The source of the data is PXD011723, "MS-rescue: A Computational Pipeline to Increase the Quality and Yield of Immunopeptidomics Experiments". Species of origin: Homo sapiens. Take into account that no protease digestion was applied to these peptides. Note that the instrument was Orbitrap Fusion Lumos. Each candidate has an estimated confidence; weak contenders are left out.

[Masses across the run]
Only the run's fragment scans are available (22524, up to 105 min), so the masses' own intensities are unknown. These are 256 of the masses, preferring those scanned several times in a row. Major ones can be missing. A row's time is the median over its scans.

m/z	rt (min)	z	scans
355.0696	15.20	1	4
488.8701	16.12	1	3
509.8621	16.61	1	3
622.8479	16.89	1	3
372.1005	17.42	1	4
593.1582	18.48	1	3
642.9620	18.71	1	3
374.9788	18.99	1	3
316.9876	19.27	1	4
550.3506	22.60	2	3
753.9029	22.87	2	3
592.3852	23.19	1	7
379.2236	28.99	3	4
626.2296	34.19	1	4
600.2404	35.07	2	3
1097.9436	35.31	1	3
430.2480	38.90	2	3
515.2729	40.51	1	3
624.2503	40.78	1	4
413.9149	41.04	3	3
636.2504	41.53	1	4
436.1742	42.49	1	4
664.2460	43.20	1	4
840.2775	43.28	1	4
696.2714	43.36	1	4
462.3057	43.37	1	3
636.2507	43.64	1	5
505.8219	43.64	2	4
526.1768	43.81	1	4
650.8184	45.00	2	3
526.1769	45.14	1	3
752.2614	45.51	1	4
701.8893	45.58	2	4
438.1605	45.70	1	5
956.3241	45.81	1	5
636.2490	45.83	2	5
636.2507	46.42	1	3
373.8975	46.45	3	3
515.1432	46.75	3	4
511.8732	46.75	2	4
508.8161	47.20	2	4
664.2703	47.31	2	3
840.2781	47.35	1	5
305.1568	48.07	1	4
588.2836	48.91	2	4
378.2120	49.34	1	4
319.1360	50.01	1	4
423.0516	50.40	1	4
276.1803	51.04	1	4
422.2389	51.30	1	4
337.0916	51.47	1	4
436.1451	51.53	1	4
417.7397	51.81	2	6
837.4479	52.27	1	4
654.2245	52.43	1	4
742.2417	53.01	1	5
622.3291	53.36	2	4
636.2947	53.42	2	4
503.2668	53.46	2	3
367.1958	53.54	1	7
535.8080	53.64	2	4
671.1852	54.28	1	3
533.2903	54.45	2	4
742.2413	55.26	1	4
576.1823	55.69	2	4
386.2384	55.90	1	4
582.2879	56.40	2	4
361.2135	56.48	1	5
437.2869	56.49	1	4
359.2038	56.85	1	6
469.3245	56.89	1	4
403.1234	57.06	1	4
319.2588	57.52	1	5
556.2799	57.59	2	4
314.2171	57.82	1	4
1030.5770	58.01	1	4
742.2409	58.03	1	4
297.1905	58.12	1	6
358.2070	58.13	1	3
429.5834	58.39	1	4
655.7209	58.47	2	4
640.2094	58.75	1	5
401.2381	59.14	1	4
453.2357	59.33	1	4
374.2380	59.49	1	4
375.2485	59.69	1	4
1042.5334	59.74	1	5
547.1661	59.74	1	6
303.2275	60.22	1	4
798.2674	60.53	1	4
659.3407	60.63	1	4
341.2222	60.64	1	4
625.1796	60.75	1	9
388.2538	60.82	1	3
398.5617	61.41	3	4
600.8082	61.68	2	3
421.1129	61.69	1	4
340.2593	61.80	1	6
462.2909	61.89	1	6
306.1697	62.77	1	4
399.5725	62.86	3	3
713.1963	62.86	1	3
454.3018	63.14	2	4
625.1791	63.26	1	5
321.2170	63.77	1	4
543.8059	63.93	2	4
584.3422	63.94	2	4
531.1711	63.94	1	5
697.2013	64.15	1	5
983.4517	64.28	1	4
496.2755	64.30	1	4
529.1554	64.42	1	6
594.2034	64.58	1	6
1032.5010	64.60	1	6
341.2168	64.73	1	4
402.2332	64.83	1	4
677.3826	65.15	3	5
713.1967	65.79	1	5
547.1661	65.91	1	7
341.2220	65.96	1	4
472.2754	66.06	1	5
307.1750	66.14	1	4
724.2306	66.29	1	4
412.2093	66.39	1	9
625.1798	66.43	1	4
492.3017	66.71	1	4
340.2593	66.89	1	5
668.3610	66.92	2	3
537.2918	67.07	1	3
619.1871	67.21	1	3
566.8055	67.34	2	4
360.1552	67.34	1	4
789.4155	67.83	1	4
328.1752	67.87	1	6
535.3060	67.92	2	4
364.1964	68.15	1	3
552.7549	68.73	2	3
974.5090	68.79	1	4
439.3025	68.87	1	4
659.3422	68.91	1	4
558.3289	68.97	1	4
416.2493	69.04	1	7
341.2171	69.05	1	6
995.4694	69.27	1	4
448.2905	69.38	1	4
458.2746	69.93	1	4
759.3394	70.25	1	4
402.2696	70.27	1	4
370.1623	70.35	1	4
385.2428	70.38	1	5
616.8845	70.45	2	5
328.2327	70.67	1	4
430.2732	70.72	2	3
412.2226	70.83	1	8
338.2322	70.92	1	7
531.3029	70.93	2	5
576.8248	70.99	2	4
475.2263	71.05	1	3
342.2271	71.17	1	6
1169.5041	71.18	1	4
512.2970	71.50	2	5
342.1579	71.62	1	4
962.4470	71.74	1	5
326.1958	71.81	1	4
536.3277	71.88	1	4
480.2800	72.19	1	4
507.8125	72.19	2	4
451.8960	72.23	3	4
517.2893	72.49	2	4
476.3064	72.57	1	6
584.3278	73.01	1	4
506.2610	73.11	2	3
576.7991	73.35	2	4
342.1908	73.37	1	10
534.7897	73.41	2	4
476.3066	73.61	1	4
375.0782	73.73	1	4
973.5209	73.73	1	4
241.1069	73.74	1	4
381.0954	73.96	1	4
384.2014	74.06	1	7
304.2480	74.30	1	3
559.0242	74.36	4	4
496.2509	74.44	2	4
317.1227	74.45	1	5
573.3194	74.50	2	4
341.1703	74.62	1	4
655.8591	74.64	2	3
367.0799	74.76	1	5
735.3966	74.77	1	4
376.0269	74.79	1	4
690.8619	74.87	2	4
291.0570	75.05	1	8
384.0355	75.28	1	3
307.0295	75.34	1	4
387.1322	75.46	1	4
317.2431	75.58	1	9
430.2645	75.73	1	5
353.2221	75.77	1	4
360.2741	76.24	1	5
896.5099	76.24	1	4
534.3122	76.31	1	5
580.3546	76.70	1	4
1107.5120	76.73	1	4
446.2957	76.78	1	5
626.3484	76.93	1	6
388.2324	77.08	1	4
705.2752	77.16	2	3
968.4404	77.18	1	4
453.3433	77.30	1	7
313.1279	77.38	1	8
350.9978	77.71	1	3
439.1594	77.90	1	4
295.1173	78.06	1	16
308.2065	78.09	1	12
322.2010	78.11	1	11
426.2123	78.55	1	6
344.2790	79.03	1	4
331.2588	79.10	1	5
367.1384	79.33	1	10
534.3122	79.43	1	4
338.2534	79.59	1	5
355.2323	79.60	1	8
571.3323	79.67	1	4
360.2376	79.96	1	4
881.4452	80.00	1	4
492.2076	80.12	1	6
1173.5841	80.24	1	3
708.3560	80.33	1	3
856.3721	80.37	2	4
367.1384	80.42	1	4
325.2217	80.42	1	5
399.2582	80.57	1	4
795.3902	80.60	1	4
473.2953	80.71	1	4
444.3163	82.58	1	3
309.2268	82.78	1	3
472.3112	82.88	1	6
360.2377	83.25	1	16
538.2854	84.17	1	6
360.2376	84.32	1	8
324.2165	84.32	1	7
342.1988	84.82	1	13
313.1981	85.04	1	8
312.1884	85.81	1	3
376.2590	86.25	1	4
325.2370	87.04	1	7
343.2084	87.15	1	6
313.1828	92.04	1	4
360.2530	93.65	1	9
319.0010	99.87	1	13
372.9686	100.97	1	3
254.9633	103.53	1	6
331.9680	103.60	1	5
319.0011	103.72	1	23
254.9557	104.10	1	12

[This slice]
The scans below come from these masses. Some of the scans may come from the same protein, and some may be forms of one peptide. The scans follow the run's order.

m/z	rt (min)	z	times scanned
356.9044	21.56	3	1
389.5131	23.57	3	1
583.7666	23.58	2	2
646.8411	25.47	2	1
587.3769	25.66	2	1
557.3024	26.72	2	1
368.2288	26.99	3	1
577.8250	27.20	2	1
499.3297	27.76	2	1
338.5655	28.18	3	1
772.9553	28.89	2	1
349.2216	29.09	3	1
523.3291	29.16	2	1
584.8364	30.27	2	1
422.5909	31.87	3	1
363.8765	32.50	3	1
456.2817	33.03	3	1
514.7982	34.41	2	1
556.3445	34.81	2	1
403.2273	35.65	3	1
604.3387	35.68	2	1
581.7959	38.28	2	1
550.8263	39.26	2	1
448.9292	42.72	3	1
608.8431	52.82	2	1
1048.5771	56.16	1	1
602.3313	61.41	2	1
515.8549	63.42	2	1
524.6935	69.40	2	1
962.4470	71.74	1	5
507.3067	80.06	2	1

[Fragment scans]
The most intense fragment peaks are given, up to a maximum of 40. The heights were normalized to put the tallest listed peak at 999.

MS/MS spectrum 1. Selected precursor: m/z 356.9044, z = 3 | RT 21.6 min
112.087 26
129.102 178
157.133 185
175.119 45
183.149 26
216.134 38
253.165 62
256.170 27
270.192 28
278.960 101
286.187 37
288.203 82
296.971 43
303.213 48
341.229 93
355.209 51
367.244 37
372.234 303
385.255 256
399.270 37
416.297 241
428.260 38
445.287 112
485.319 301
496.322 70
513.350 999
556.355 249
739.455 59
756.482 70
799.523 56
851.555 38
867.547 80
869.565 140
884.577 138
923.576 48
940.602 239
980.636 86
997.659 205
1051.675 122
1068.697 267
Identified fragments:
112.087 immonium R-NH3
129.102 y1-H2O
157.133 a2
216.134 internal SK
270.192 internal IR
286.187 y2-NH3
303.213 y2
341.229 b3
367.244 internal PLR
372.234 internal RSK
399.270 y3-NH3
416.297 y3
428.260 b4
485.319 internal IRSK
496.322 y4-NH3
513.350 y4
556.355 b5
867.547 y7-NH3
884.577 y7
980.636 y8-NH3
997.659 y8
1068.697 precursor
ID: AIRSKPLRK
Probability: 99%
From: Telomerase-binding protein EST1A (SMG6, Q86US8)

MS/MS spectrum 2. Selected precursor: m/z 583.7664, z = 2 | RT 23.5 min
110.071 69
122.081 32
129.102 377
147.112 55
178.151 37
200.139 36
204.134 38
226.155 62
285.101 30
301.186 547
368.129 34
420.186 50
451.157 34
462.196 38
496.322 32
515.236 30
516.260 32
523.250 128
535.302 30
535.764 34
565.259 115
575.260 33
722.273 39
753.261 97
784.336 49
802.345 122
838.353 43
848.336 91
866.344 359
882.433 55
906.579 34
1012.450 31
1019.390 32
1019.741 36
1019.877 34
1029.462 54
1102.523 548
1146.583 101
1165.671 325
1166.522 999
Identified fragments:
110.071 immonium H
129.102 y1-H2O
147.112 y1
204.134 y2
285.101 b2
301.186 y3
368.129 b6-H2O^2+
451.157 b4-CH4SO
515.236 y9^2+
753.261 b6
802.345 b7-CH4SO
838.353 a7
848.336 b7-H2O
866.344 b7
882.433 y8
1029.462 y9
1166.522 precursor
ID: HM[Oxidation]DDHTLPGK
Probability: 99%
From: G/T mismatch-specific thymine DNA glycosylase (TDG, Q13569)

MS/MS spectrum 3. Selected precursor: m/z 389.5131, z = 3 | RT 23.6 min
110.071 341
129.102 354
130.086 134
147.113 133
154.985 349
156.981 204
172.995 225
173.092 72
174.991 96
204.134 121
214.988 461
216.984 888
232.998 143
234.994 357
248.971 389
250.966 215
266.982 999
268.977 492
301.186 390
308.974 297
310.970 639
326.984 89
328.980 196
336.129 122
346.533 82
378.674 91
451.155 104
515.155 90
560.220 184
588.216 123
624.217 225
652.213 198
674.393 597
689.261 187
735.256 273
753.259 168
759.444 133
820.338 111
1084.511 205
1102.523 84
Same neutral mass as scan 2, in a different charge state and at about the same time. Recurring here: that scan's b6, y1, y2 and y3.
Identified fragments:
110.071 immonium H
129.102 y1-H2O
130.086 y1-NH3
147.113 y1
204.134 y2
301.186 y3
336.129 b3-CH4SO
451.155 b4-CH4SO
515.155 b4
588.216 b5-CH4SO
624.217 a5
652.213 b5
689.261 b6-CH4SO
735.256 b6-H2O
753.259 b6
ID: HM[Oxidation]DDHTLPGK
Probability: 99%
From: G/T mismatch-specific thymine DNA glycosylase (TDG, Q13569)

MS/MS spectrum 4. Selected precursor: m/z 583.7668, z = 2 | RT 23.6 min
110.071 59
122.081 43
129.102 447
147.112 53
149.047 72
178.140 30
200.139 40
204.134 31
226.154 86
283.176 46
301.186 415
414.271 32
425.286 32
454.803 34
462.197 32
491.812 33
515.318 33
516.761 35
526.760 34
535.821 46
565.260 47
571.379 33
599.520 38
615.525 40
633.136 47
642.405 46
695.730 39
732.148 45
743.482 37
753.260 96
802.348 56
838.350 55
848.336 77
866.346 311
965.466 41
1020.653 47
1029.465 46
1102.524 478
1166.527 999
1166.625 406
The same precursor as scan 2 and at about the same time. Recurring here: that scan's b6, b7, y1, y2, y3 and y9.
Identified fragments:
110.071 immonium H
129.102 y1-H2O
147.112 y1
204.134 y2
283.176 y3-H2O
301.186 y3
414.271 y4
515.318 y5
753.260 b6
802.348 b7-CH4SO
838.350 a7
848.336 b7-H2O
866.346 b7
965.466 y9-CH4SO
1029.465 y9
1166.527 precursor
ID: HM[Oxidation]DDHTLPGK
Probability: 99%
From: G/T mismatch-specific thymine DNA glycosylase (TDG, Q13569)

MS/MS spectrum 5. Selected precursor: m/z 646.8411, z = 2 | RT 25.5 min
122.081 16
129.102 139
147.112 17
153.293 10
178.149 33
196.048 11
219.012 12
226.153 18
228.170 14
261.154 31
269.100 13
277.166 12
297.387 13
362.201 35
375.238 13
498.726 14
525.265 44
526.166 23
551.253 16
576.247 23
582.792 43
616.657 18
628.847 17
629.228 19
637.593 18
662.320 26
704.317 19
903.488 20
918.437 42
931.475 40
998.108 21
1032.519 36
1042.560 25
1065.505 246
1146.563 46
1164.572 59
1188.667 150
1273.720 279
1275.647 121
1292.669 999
Identified fragments:
129.102 y1-H2O
147.112 y1
228.170 b2
261.154 y2
362.201 y3
375.238 b3
525.265 y4
582.792 y9^2+
662.320 y5
918.437 y7
931.475 b7
1032.519 b8
1065.505 y8
1146.563 b9
1164.572 y9
1292.669 precursor
ID: KVFQQHYTNK
Probability: 99%
From: Mitotic checkpoint serine/threonine-protein kinase BUB1 (BUB1, O43683)

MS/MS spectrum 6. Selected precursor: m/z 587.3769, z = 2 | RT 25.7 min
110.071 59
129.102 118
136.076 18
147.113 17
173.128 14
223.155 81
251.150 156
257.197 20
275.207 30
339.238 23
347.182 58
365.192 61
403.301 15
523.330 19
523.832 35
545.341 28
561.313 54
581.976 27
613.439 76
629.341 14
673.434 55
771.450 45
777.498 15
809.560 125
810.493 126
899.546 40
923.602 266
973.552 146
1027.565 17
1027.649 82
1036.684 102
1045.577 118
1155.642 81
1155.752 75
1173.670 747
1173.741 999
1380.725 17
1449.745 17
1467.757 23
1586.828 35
Identified fragments:
110.071 immonium H
129.102 y1-H2O
147.113 y1
223.155 a2
251.150 b2
257.197 y2-H2O
275.207 y2
339.238 internal PIK
347.182 b3-H2O
365.192 b3
403.301 y3
561.313 b5
613.439 y5
771.450 b7
809.560 y7
899.546 b8
923.602 y8
1027.649 b9
1036.684 y9
1173.741 precursor
ID: HLNPVPIKKK
Probability: 99%
From: Putative protein T-ENOL (CDIPTOSP, P0DO92)
Further peaks fit a co-eluting peptide: SLYHKLREK [z=2] - y4 545.341, b5 629.341, y5 673.434, y6 810.493, y7 973.552, b8 1027.565

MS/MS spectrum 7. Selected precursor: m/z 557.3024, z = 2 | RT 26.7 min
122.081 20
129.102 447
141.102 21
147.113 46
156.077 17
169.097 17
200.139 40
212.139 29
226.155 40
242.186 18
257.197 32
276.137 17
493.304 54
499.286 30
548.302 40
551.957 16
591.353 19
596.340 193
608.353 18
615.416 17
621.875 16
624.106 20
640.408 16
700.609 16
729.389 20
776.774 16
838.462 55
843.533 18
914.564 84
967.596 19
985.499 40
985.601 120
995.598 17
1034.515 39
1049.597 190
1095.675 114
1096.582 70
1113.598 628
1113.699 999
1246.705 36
Identified fragments:
129.102 y1-H2O
147.113 y1
200.139 y2-H2O
212.139 b2-CH4SO
276.137 b2
499.286 y5
596.340 y6
838.462 y8
985.499 y9
1113.598 precursor
ID: KM[Oxidation]LEPPPSAK
Probability: 90%
From: Kinesin-like protein KIF20A (KIF20A, O95235)

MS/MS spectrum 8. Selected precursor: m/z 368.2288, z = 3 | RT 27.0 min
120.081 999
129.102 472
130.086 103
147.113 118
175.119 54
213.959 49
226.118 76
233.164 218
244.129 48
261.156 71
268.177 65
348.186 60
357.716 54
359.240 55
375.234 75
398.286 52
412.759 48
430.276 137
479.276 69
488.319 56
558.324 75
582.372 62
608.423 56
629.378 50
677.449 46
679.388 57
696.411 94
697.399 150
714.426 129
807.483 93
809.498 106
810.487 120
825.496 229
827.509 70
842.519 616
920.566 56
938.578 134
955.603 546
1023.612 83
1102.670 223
Identified fragments:
120.081 immonium F
129.102 y1-H2O
130.086 y1-NH3
147.113 y1
233.164 a2
244.129 y2-NH3
261.156 b2
348.186 y3
357.716 y6^2+
398.286 internal LKR
412.759 b7-H2O^2+
558.324 y5
696.411 y6-H2O
697.399 y6-NH3
714.426 y6
825.496 b7-NH3
842.519 b7
938.578 y8-NH3
955.603 y8
1102.670 precursor
ID: FLKRPISNK
Probability: 99%
From: Box C/D snoRNA protein 1 (ZNHIT6, Q9NWK9)

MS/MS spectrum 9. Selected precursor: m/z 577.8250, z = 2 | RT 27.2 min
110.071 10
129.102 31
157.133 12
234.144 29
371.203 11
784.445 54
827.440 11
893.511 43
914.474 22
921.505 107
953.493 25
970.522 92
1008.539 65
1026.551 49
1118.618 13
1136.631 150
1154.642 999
Identified fragments:
110.071 immonium H
129.102 y1-H2O
157.133 a2
234.144 y2
371.203 y3
784.445 b7
893.511 a8
921.505 b8
953.493 y8-NH3
970.522 y8
1008.539 b9
1154.642 precursor
ID: ALPRQAFHSK
Probability: 90%
From: Cyclin-dependent kinase 6 (CDK6, Q00534)

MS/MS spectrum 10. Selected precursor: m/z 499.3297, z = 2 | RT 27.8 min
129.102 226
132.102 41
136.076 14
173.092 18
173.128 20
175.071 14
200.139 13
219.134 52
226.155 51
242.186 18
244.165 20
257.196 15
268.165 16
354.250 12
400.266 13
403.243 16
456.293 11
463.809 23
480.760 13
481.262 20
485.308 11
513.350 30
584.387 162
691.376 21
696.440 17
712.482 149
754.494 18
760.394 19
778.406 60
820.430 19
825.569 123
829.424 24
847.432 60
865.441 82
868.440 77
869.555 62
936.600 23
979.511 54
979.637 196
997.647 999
Identified fragments:
129.102 y1-H2O
173.092 b2
226.155 y2-H2O
244.165 y2
268.165 b3-H2O
400.266 y3
463.809 y8^2+
485.308 b5
513.350 y4
584.387 y5
712.482 y6
754.494 b7
825.569 y7
997.647 precursor
ID: ATLKALRPK
Probability: 99%
From: FK506-binding protein 15 (FKBP15, Q5T1M5)

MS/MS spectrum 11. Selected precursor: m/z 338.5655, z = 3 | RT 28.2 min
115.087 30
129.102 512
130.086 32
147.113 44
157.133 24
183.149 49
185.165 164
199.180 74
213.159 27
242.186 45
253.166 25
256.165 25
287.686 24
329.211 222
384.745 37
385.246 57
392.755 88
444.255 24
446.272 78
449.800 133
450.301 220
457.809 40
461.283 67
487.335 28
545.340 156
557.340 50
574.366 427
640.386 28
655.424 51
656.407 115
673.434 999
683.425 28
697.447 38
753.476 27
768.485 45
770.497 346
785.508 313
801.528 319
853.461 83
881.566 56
Identified fragments:
129.102 y1-H2O
130.086 y1-NH3
147.113 y1
185.165 a2
213.159 b2
242.186 internal LK
287.686 y5^2+
392.755 y7-NH3^2+
444.255 y4-NH3
457.809 y8^2+
461.283 y4
557.340 y5-NH3
574.366 y5
655.424 y6-H2O
656.407 y6-NH3
673.434 y6
801.528 y7
ID: VLKVIRTGK
Probability: 99%
From: Ribosome biogenesis protein NSA2 homolog (NSA2, O95478)

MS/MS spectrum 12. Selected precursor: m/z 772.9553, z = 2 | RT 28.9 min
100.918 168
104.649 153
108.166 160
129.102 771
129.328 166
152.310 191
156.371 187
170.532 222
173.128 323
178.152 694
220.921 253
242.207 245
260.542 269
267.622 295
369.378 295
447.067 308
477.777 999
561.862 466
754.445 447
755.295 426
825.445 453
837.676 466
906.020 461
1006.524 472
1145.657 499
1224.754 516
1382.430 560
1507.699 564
Identified fragments: none made
ID: no reliable match

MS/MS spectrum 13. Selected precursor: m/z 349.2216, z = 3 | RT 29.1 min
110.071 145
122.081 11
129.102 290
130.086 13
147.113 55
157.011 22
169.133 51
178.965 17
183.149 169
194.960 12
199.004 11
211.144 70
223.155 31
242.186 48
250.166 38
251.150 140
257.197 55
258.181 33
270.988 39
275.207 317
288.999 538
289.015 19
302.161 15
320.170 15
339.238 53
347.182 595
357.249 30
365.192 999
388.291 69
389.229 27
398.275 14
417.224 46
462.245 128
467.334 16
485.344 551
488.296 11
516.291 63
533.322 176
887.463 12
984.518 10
Compared with scan 6, the neutral mass is about 128.10 Da lighter. Recurring here: scan 6's b2, b3, y1 and y2. Moved by the same mass: that scan's y5 to 485.344 (y4 here).
Identified fragments:
110.071 immonium H
129.102 y1-H2O
130.086 y1-NH3
147.113 y1
183.149 internal PI-CO
211.144 internal PI
223.155 a2
242.186 internal IK
251.150 b2
257.197 y2-H2O
258.181 y2-NH3
275.207 y2
339.238 internal PIK
347.182 b3-H2O
365.192 b3
388.291 y3
462.245 b4
467.334 y4-H2O
485.344 y4
ID: HLNPVPIKK
Probability: 99%
From: Putative protein T-ENOL (CDIPTOSP, P0DO92)

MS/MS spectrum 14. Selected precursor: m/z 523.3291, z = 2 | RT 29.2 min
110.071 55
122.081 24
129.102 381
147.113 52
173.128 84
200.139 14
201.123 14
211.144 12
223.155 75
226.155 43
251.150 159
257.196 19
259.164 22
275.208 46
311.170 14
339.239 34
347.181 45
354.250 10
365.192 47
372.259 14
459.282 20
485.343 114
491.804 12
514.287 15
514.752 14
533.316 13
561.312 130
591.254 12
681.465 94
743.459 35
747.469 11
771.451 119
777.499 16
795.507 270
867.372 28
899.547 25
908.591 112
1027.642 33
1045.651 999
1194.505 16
The same neutral mass as scan 13, at another charge and at about the same time. The peaks in common include that scan's b2, b3, y1, y2 and y4.
Identified fragments:
110.071 immonium H
129.102 y1-H2O
147.113 y1
211.144 internal PI
223.155 a2
251.150 b2
257.196 y2-H2O
275.208 y2
311.170 internal NPV
339.239 internal PIK
347.181 b3-H2O
365.192 b3
485.343 y4
533.316 a5
561.312 b5
681.465 y6
743.459 a7
771.451 b7
795.507 y7
899.547 b8
908.591 y8
1045.651 precursor
ID: HLNPVPIKK
Probability: 99%
From: Putative protein T-ENOL (CDIPTOSP, P0DO92)

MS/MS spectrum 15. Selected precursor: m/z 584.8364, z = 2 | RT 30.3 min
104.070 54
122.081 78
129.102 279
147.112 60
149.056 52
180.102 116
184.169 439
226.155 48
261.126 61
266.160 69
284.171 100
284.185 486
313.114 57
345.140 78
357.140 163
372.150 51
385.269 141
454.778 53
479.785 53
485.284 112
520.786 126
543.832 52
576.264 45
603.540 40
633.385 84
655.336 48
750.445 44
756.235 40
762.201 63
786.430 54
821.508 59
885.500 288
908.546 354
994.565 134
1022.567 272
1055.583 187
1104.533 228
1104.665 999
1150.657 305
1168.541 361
Identified fragments:
129.102 y1-H2O
147.112 y1
261.126 b2
266.160 y2-H2O
284.171 y2
454.778 y7^2+
633.385 y5
655.336 b5-H2O
786.430 b6
821.508 b7-CH4SO
885.500 b7
908.546 y7
994.565 a8
1022.567 b8
1055.583 y8
ID: LM[Oxidation]FKHLVHK
Probability: 99%
From: Ribonucleoside-diphosphate reductase subunit M2 (RRM2, P31350)

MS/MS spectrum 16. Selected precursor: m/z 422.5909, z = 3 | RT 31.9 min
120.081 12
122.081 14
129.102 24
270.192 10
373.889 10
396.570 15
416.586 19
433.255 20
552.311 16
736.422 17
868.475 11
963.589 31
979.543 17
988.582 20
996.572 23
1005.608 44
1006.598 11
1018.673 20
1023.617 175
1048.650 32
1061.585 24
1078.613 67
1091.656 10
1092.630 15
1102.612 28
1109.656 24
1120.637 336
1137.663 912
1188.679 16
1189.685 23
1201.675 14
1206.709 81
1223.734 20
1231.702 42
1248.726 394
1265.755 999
Identified fragments:
120.081 immonium F
129.102 y1-H2O
270.192 b2
416.586 precursor-H2O^3+
433.255 b3
736.422 b5
979.543 y7-NH3
988.582 b7-NH3
996.572 y7
1005.608 b7
1092.630 y8-NH3
1109.656 y8
1265.755 precursor
ID: RIYFRLRNK
Probability: 90%
From: Beta/gamma crystallin domain-containing protein 1 (CRYBG1, Q9Y4K1)

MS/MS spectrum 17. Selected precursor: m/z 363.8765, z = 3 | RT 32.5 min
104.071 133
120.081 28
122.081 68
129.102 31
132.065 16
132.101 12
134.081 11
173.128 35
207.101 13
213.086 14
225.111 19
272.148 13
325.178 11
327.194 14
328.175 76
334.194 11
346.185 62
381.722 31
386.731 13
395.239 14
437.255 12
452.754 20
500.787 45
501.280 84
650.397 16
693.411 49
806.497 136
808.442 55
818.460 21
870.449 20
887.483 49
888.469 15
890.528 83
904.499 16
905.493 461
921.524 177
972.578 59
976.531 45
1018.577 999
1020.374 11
Identified fragments:
120.081 immonium F
132.101 y1
213.086 internal PD
395.239 y6-NH3^2+
452.754 y7-NH3^2+
500.787 y8-H2O^2+
501.280 y8-NH3^2+
650.397 y5
806.497 y6
904.499 y7-NH3
921.524 y7
1018.577 y8
ID: APDRKRFSL
Probability: 99%
From: E3 ubiquitin-protein ligase RNF123 (RNF123, Q5XPI4)

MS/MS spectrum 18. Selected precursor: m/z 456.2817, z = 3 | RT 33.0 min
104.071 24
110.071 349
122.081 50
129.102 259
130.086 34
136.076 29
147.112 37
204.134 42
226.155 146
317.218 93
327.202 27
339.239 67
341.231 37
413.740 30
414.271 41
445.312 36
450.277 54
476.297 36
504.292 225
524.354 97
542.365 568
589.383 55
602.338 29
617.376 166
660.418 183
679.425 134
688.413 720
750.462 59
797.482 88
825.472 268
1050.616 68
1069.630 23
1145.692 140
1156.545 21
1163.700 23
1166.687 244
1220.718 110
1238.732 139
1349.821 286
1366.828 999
Identified fragments:
110.071 immonium H
129.102 y1-H2O
130.086 y1-NH3
136.076 immonium Y
147.112 y1
204.134 y2
226.155 internal PK
317.218 y3
339.239 internal PKL
341.231 b3
445.312 y4
450.277 precursor-H2O^3+
476.297 a4
504.292 b4
542.365 y5
589.383 a5
617.376 b5
660.418 a6
679.425 y6
688.413 b6
750.462 y7
797.482 a7
825.472 b7
1050.616 b9
1145.692 b10-H2O
1163.700 b10
1220.718 b11
1366.828 precursor
ID: RLAYIAHPKLGK
Probability: 99%
From: Large ribosomal subunit protein eL29 (RPL29, P47914)

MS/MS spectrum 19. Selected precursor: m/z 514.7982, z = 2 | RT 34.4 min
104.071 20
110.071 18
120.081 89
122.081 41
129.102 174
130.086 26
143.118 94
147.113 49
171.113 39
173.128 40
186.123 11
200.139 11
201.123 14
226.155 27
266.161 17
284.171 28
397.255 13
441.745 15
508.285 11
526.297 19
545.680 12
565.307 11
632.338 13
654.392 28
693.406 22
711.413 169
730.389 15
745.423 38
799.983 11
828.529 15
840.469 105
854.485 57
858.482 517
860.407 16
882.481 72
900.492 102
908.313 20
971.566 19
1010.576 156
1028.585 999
Identified fragments:
110.071 immonium H
120.081 immonium F
129.102 y1-H2O
130.086 y1-NH3
143.118 a2
147.113 y1
171.113 b2
186.123 internal GK
266.161 y2-H2O
284.171 y2
397.255 y3
441.745 b8^2+
508.285 y4-H2O
526.297 y4
632.338 b6
654.392 y5
693.406 y6-H2O
711.413 y6
745.423 b7
840.469 y7-H2O
854.485 a8
858.482 y7
882.481 b8
971.566 y8
1028.585 precursor
ID: GLFGKELHK
Probability: 99%
From: Oxysterol-binding protein-related protein 1 (OSBPL1A, Q9BXW6) (or a close relative)

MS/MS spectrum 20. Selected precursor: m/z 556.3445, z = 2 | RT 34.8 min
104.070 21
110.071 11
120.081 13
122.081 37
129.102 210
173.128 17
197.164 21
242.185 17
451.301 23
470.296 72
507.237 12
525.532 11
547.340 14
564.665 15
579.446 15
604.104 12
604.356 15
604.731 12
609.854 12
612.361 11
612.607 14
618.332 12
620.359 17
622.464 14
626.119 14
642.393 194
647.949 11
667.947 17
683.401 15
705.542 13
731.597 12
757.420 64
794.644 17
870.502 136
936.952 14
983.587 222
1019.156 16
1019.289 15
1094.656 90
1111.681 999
Identified fragments:
242.185 b2
470.296 b4
547.340 precursor-H2O^2+
642.393 y5
757.420 y6
870.502 y7
983.587 y8
1111.681 precursor
ID: KLLDPERKL
Probability: 65%
Close rivals: KLLDPIREK - 25%
More than one peptide fits the precursor and some of the fragments.

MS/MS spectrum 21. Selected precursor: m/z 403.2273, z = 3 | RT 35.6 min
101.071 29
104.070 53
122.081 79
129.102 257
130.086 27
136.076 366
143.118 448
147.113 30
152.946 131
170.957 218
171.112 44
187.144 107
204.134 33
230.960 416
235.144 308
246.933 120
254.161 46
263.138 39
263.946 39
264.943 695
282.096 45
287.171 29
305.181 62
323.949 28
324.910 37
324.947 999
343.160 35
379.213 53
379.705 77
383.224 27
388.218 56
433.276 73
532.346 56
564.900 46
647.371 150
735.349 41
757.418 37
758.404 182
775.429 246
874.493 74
Identified fragments:
101.071 immonium Q
129.102 y1-H2O
130.086 y1-NH3
136.076 immonium Y
143.118 a2
147.113 y1
171.112 b2
204.134 y2
287.171 y3-H2O
305.181 y3
343.160 internal VQD
379.213 y7-H2O^2+
379.705 y7-NH3^2+
388.218 y7^2+
433.276 y4
532.346 y5
647.371 y6
757.418 y7-H2O
758.404 y7-NH3
775.429 y7
874.493 y8
ID: GIYVQDVKTGK
Probability: 99%
From: Major vault protein (MVP, Q14764)

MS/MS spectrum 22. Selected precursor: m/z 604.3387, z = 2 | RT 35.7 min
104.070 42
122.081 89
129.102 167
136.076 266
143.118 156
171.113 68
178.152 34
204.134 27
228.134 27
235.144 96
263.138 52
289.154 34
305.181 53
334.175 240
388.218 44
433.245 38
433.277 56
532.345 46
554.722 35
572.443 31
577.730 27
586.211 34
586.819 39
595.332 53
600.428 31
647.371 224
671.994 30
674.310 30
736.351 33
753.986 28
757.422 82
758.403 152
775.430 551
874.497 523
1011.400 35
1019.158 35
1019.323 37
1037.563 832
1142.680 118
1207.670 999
The same neutral mass as scan 21, at another charge and at about the same time. Recurring here: that scan's y2, y3, y4, y5, y6, y7, y7^2+ and y8.
Identified fragments:
129.102 y1-H2O
136.076 immonium Y
143.118 a2
171.113 b2
204.134 y2
228.134 internal VQ
235.144 internal YV-CO
263.138 internal YV
305.181 y3
334.175 b3
388.218 y7^2+
433.245 b4
433.277 y4
532.345 y5
595.332 precursor-H2O^2+
647.371 y6
757.422 y7-H2O
758.403 y7-NH3
775.430 y7
874.497 y8
1037.563 y9
1207.670 precursor
ID: GIYVQDVKTGK
Probability: 99%
From: Major vault protein (MVP, Q14764)

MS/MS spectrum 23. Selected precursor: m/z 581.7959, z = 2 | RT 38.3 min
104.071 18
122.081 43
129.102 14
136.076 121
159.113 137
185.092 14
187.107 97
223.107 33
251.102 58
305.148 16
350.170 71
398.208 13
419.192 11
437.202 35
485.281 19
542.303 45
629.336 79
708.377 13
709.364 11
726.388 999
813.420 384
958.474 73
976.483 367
Identified fragments:
136.076 immonium Y
159.113 a2
185.092 internal SP
187.107 b2
223.107 internal YS-CO
251.102 internal YS
350.170 b3
398.208 y8-H2O^2+
419.192 b4-H2O
437.202 b4
485.281 y4
542.303 y5
629.336 y6
708.377 y7-H2O
709.364 y7-NH3
726.388 y7
813.420 y8
958.474 y9-H2O
976.483 y9
ID: SVYSPSGPVNR
Probability: 99%
From: E3 ubiquitin-protein ligase Topors (TOPORS, Q9NS56)

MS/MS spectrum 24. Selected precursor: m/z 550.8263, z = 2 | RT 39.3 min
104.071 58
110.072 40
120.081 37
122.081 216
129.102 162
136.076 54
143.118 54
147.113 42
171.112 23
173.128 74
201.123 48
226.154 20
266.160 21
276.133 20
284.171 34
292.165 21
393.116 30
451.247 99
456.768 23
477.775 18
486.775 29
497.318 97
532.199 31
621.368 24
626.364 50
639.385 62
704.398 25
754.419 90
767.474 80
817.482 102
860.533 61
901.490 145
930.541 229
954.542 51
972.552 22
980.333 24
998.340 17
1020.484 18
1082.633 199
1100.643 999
Identified fragments:
110.072 immonium H
129.102 y1-H2O
136.076 immonium Y
143.118 a2
147.113 y1
171.112 b2
266.160 y2-H2O
284.171 y2
456.768 y7-H2O^2+
477.775 b8^2+
621.368 y5-H2O
639.385 y5
704.398 b6
767.474 y6
817.482 b7
930.541 y7
954.542 b8
1100.643 precursor
ID: GLYKELLHK
Probability: 99%
From: Sodium-dependent phosphate transporter 1 (SLC20A1, Q8WUM9)

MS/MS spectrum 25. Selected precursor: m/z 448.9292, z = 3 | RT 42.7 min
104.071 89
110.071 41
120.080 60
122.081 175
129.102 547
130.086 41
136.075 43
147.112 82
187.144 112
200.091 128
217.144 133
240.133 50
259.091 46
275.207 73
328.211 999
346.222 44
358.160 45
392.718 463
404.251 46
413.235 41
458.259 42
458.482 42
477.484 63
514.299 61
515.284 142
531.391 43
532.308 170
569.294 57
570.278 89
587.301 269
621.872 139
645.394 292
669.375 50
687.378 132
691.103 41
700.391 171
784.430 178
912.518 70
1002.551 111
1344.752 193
Identified fragments:
129.102 y1-H2O
130.086 y1-NH3
147.112 y1
275.207 y2
358.160 internal LDE
404.251 y3
458.259 b4
514.299 y4-H2O
515.284 y4-NH3
532.308 y4
569.294 b5-H2O
570.278 b5-NH3
587.301 b5
645.394 y5
700.391 b6
1002.551 y8
ID: KTLDEILQEKK
Probability: 99%
From: Cyclin-dependent kinase 11A (CDK11A, Q9UQ88) (or a close relative)

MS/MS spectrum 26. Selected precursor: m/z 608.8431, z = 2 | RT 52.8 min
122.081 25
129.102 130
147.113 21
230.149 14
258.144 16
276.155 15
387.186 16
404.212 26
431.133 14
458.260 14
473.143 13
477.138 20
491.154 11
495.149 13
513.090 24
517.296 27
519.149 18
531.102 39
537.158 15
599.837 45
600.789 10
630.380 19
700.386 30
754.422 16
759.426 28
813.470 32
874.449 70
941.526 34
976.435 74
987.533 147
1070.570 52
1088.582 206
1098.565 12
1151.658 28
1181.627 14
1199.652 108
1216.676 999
Compared with scan 25, this peptide measures about 128.09 Da lighter. The peaks in common include that scan's b4, b6 and y1. Shifted by that mass: scan 25's y3 to 276.155 (y2 here), y4 to 404.212 (y3 here), y5 to 517.296 (y4 here), y8 to 874.449 (y7 here).
Identified fragments:
129.102 y1-H2O
147.113 y1
230.149 b2
258.144 y2-H2O
276.155 y2
387.186 y3-NH3
404.212 y3
458.260 b4
517.296 y4
599.837 precursor-H2O^2+
630.380 y5
700.386 b6
759.426 y6
813.470 b7
874.449 y7
941.526 b8
987.533 y8
1070.570 b9
1088.582 y9
1216.676 precursor
ID: KTLDEILQEK
Probability: 99%
From: Cyclin-dependent kinase 11A (CDK11A, Q9UQ88) (or a close relative)

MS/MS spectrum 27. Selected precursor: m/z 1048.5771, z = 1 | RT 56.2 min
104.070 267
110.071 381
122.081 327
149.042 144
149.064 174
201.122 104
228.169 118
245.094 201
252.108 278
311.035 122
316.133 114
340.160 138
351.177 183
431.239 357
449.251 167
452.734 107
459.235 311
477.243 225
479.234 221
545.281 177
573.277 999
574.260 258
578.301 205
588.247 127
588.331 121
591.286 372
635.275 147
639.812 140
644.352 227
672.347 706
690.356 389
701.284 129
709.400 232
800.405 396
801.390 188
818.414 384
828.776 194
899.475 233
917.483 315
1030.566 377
Identified fragments:
110.071 immonium H
252.108 internal HN
351.177 internal HNV
449.251 a4
459.235 b4-H2O
477.243 b4
479.234 internal HNVQ
573.277 b5-H2O
574.260 b5-NH3
591.286 b5
672.347 b6-H2O
690.356 b6
709.400 y6
800.405 b7-H2O
801.390 b7-NH3
818.414 b7
899.475 b8-H2O
917.483 b8
1030.566 precursor-H2O
ID: EPLHNVQVL
Probability: 99%
From: Mitotic checkpoint serine/threonine-protein kinase BUB1 (BUB1, O43683)

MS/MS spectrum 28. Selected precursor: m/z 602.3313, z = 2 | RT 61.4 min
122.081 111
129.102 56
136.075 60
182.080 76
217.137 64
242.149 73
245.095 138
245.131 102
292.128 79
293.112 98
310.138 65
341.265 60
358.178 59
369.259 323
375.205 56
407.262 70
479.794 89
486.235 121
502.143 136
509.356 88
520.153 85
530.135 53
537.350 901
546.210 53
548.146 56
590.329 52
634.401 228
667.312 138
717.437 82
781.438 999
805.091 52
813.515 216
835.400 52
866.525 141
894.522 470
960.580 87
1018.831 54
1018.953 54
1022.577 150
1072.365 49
Identified fragments:
136.075 immonium Y
182.080 y1
242.149 internal LQ
245.095 internal PM[Oxidation]
292.128 y2-H2O
293.112 y2-NH3
310.138 y2
341.265 a3
358.178 internal PM[Oxidation]L
369.259 b3
486.235 internal PM[Oxidation]LQ
509.356 a5
537.350 b5
634.401 b6
667.312 y5
717.437 b7-CH4SO
781.438 b7
835.400 y7
866.525 a8
894.522 b8
1022.577 b9
ID: RVLPAPM[Oxidation]LQY
Probability: 99%
From: Protein argonaute-4 (AGO4, Q9HCK5) (or a close relative)

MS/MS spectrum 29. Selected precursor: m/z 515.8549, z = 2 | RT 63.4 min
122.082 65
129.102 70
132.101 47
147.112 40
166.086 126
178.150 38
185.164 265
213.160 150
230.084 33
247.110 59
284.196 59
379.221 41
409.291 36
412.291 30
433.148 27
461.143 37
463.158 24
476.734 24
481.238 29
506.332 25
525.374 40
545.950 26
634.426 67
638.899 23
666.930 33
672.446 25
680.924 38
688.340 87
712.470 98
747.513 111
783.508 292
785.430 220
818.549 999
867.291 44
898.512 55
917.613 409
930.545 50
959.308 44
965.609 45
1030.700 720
Identified fragments:
129.102 y1-H2O
147.112 y1
185.164 a2
213.160 b2
284.196 b3
412.291 internal VALK
506.332 y4
525.374 b5
634.426 y5
747.513 y6
818.549 y7
917.613 y8
1030.700 precursor
ID: IVALKVLFK
Probability: 99%
From: Aurora kinase B (AURKB, Q96GD4) (or a close relative)

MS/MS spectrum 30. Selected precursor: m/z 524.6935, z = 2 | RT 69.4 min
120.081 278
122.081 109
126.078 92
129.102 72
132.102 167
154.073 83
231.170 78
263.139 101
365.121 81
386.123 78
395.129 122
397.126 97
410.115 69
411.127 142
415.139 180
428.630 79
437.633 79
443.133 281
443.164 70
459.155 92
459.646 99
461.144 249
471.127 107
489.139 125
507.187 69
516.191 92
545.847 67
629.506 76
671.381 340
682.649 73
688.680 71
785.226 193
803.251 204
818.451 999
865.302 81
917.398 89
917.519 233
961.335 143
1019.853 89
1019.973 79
Identified fragments: none made
ID: no confident match

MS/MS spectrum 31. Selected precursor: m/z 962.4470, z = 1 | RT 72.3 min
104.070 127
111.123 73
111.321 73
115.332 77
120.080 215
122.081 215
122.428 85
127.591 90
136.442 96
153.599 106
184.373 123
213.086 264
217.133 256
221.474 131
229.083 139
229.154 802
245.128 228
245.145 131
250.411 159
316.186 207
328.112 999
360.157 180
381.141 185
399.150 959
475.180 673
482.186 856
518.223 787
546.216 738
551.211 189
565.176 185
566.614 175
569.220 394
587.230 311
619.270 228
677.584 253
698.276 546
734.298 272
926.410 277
Identified fragments:
120.080 immonium F
217.133 a2
229.154 y2
245.128 b2
316.186 y3
328.112 internal PDD
360.157 b3
399.150 internal PDDA
475.180 b4
518.223 a5
546.216 b5
587.230 internal PDDATS
734.298 b7
ID: FPDDATSPL
Probability: 99%
From: Importin subunit alpha-1 (KPNA2, P52292)

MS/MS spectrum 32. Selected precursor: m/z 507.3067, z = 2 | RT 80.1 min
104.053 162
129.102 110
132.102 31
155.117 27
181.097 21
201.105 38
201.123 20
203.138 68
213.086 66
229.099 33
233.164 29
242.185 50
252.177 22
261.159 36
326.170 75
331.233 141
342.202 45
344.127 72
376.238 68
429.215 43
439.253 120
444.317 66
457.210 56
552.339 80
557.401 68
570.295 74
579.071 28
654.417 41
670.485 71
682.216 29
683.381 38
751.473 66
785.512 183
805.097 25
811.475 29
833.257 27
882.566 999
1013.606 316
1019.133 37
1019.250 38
Identified fragments:
104.053 immonium M
132.102 y1
201.105 a2
203.138 y2
213.086 internal PD
229.099 b2
242.185 internal IK
326.170 internal PDI
331.233 y3
342.202 internal DII
344.127 b3
429.215 a4
439.253 internal PDII
444.317 y4
457.210 b4
552.339 internal PDIII
557.401 y5
570.295 b5
670.485 y6
683.381 b6
785.512 y7
811.475 b7
882.566 y8
1013.606 precursor
ID: MPDIIIKAL
Probability: 99%
From: Tuberin (TSC2, P49815)

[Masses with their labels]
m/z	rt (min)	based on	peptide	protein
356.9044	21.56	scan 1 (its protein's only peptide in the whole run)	AIRSKPLRK	SMG6 (rests on one peptide)
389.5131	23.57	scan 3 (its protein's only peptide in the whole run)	HM[Oxidation]DDHTLPGK	TDG (rests on one peptide)
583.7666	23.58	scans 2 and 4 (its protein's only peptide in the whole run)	HM[Oxidation]DDHTLPGK	TDG (rests on one peptide)
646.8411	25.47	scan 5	KVFQQHYTNK	BUB1
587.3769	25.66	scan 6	HLNPVPIKKK	CDIPTOSP
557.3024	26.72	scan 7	KM[Oxidation]LEPPPSAK	KIF20A
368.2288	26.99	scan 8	FLKRPISNK	ZNHIT6
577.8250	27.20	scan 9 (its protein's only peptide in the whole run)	ALPRQAFHSK	CDK6 (rests on one peptide)
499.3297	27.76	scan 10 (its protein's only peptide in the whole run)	ATLKALRPK	FKBP15 (rests on one peptide)
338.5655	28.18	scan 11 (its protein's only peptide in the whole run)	VLKVIRTGK	NSA2 (rests on one peptide)
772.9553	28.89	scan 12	unknown	-
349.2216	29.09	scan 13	HLNPVPIKK	CDIPTOSP
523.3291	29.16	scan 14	HLNPVPIKK	CDIPTOSP
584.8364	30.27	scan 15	LM[Oxidation]FKHLVHK	RRM2
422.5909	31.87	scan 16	RIYFRLRNK	CRYBG1
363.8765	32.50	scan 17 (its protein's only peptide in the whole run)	APDRKRFSL	RNF123 (rests on one peptide)
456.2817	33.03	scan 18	RLAYIAHPKLGK	RPL29
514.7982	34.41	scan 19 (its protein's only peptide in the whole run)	GLFGKELHK	OSBPL1A (or a close relative) (rests on one peptide)
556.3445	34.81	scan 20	KLLDPERKL (uncertain)	-
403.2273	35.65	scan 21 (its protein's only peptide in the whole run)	GIYVQDVKTGK	MVP (rests on one peptide)
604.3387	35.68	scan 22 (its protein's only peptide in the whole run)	GIYVQDVKTGK	MVP (rests on one peptide)
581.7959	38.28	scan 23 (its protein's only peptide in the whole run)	SVYSPSGPVNR	TOPORS (rests on one peptide)
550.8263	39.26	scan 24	GLYKELLHK	SLC20A1
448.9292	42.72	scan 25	KTLDEILQEKK	CDK11A (or a close relative)
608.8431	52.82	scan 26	KTLDEILQEK	CDK11A (or a close relative)
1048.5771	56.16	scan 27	EPLHNVQVL	BUB1
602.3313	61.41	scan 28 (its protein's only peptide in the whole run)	RVLPAPM[Oxidation]LQY	AGO4 (or a close relative) (rests on one peptide)
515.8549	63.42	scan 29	IVALKVLFK	AURKB (or a close relative)
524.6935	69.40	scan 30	unknown	-
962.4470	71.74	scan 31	FPDDATSPL	KPNA2
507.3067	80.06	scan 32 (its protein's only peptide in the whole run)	MPDIIIKAL	TSC2 (rests on one peptide)

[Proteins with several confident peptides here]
- Scans 5 and 27: 2 peptides of Mitotic checkpoint serine/threonine-protein kinase BUB1 (BUB1, O43683). These scans cover residues 160-168 and 1056-1065 of its 1085 residues.
- Scans 6, 13 and 14: 2 peptides of Putative protein T-ENOL (CDIPTOSP, P0DO92). These scans cover residues 56-65 of its 83 residues.
- Scans 25 and 26: 2 peptides of Cyclin-dependent kinase 11A (CDK11A, Q9UQ88). These scans cover residues 11-21 of its 783 residues. Each could also come from a close relative.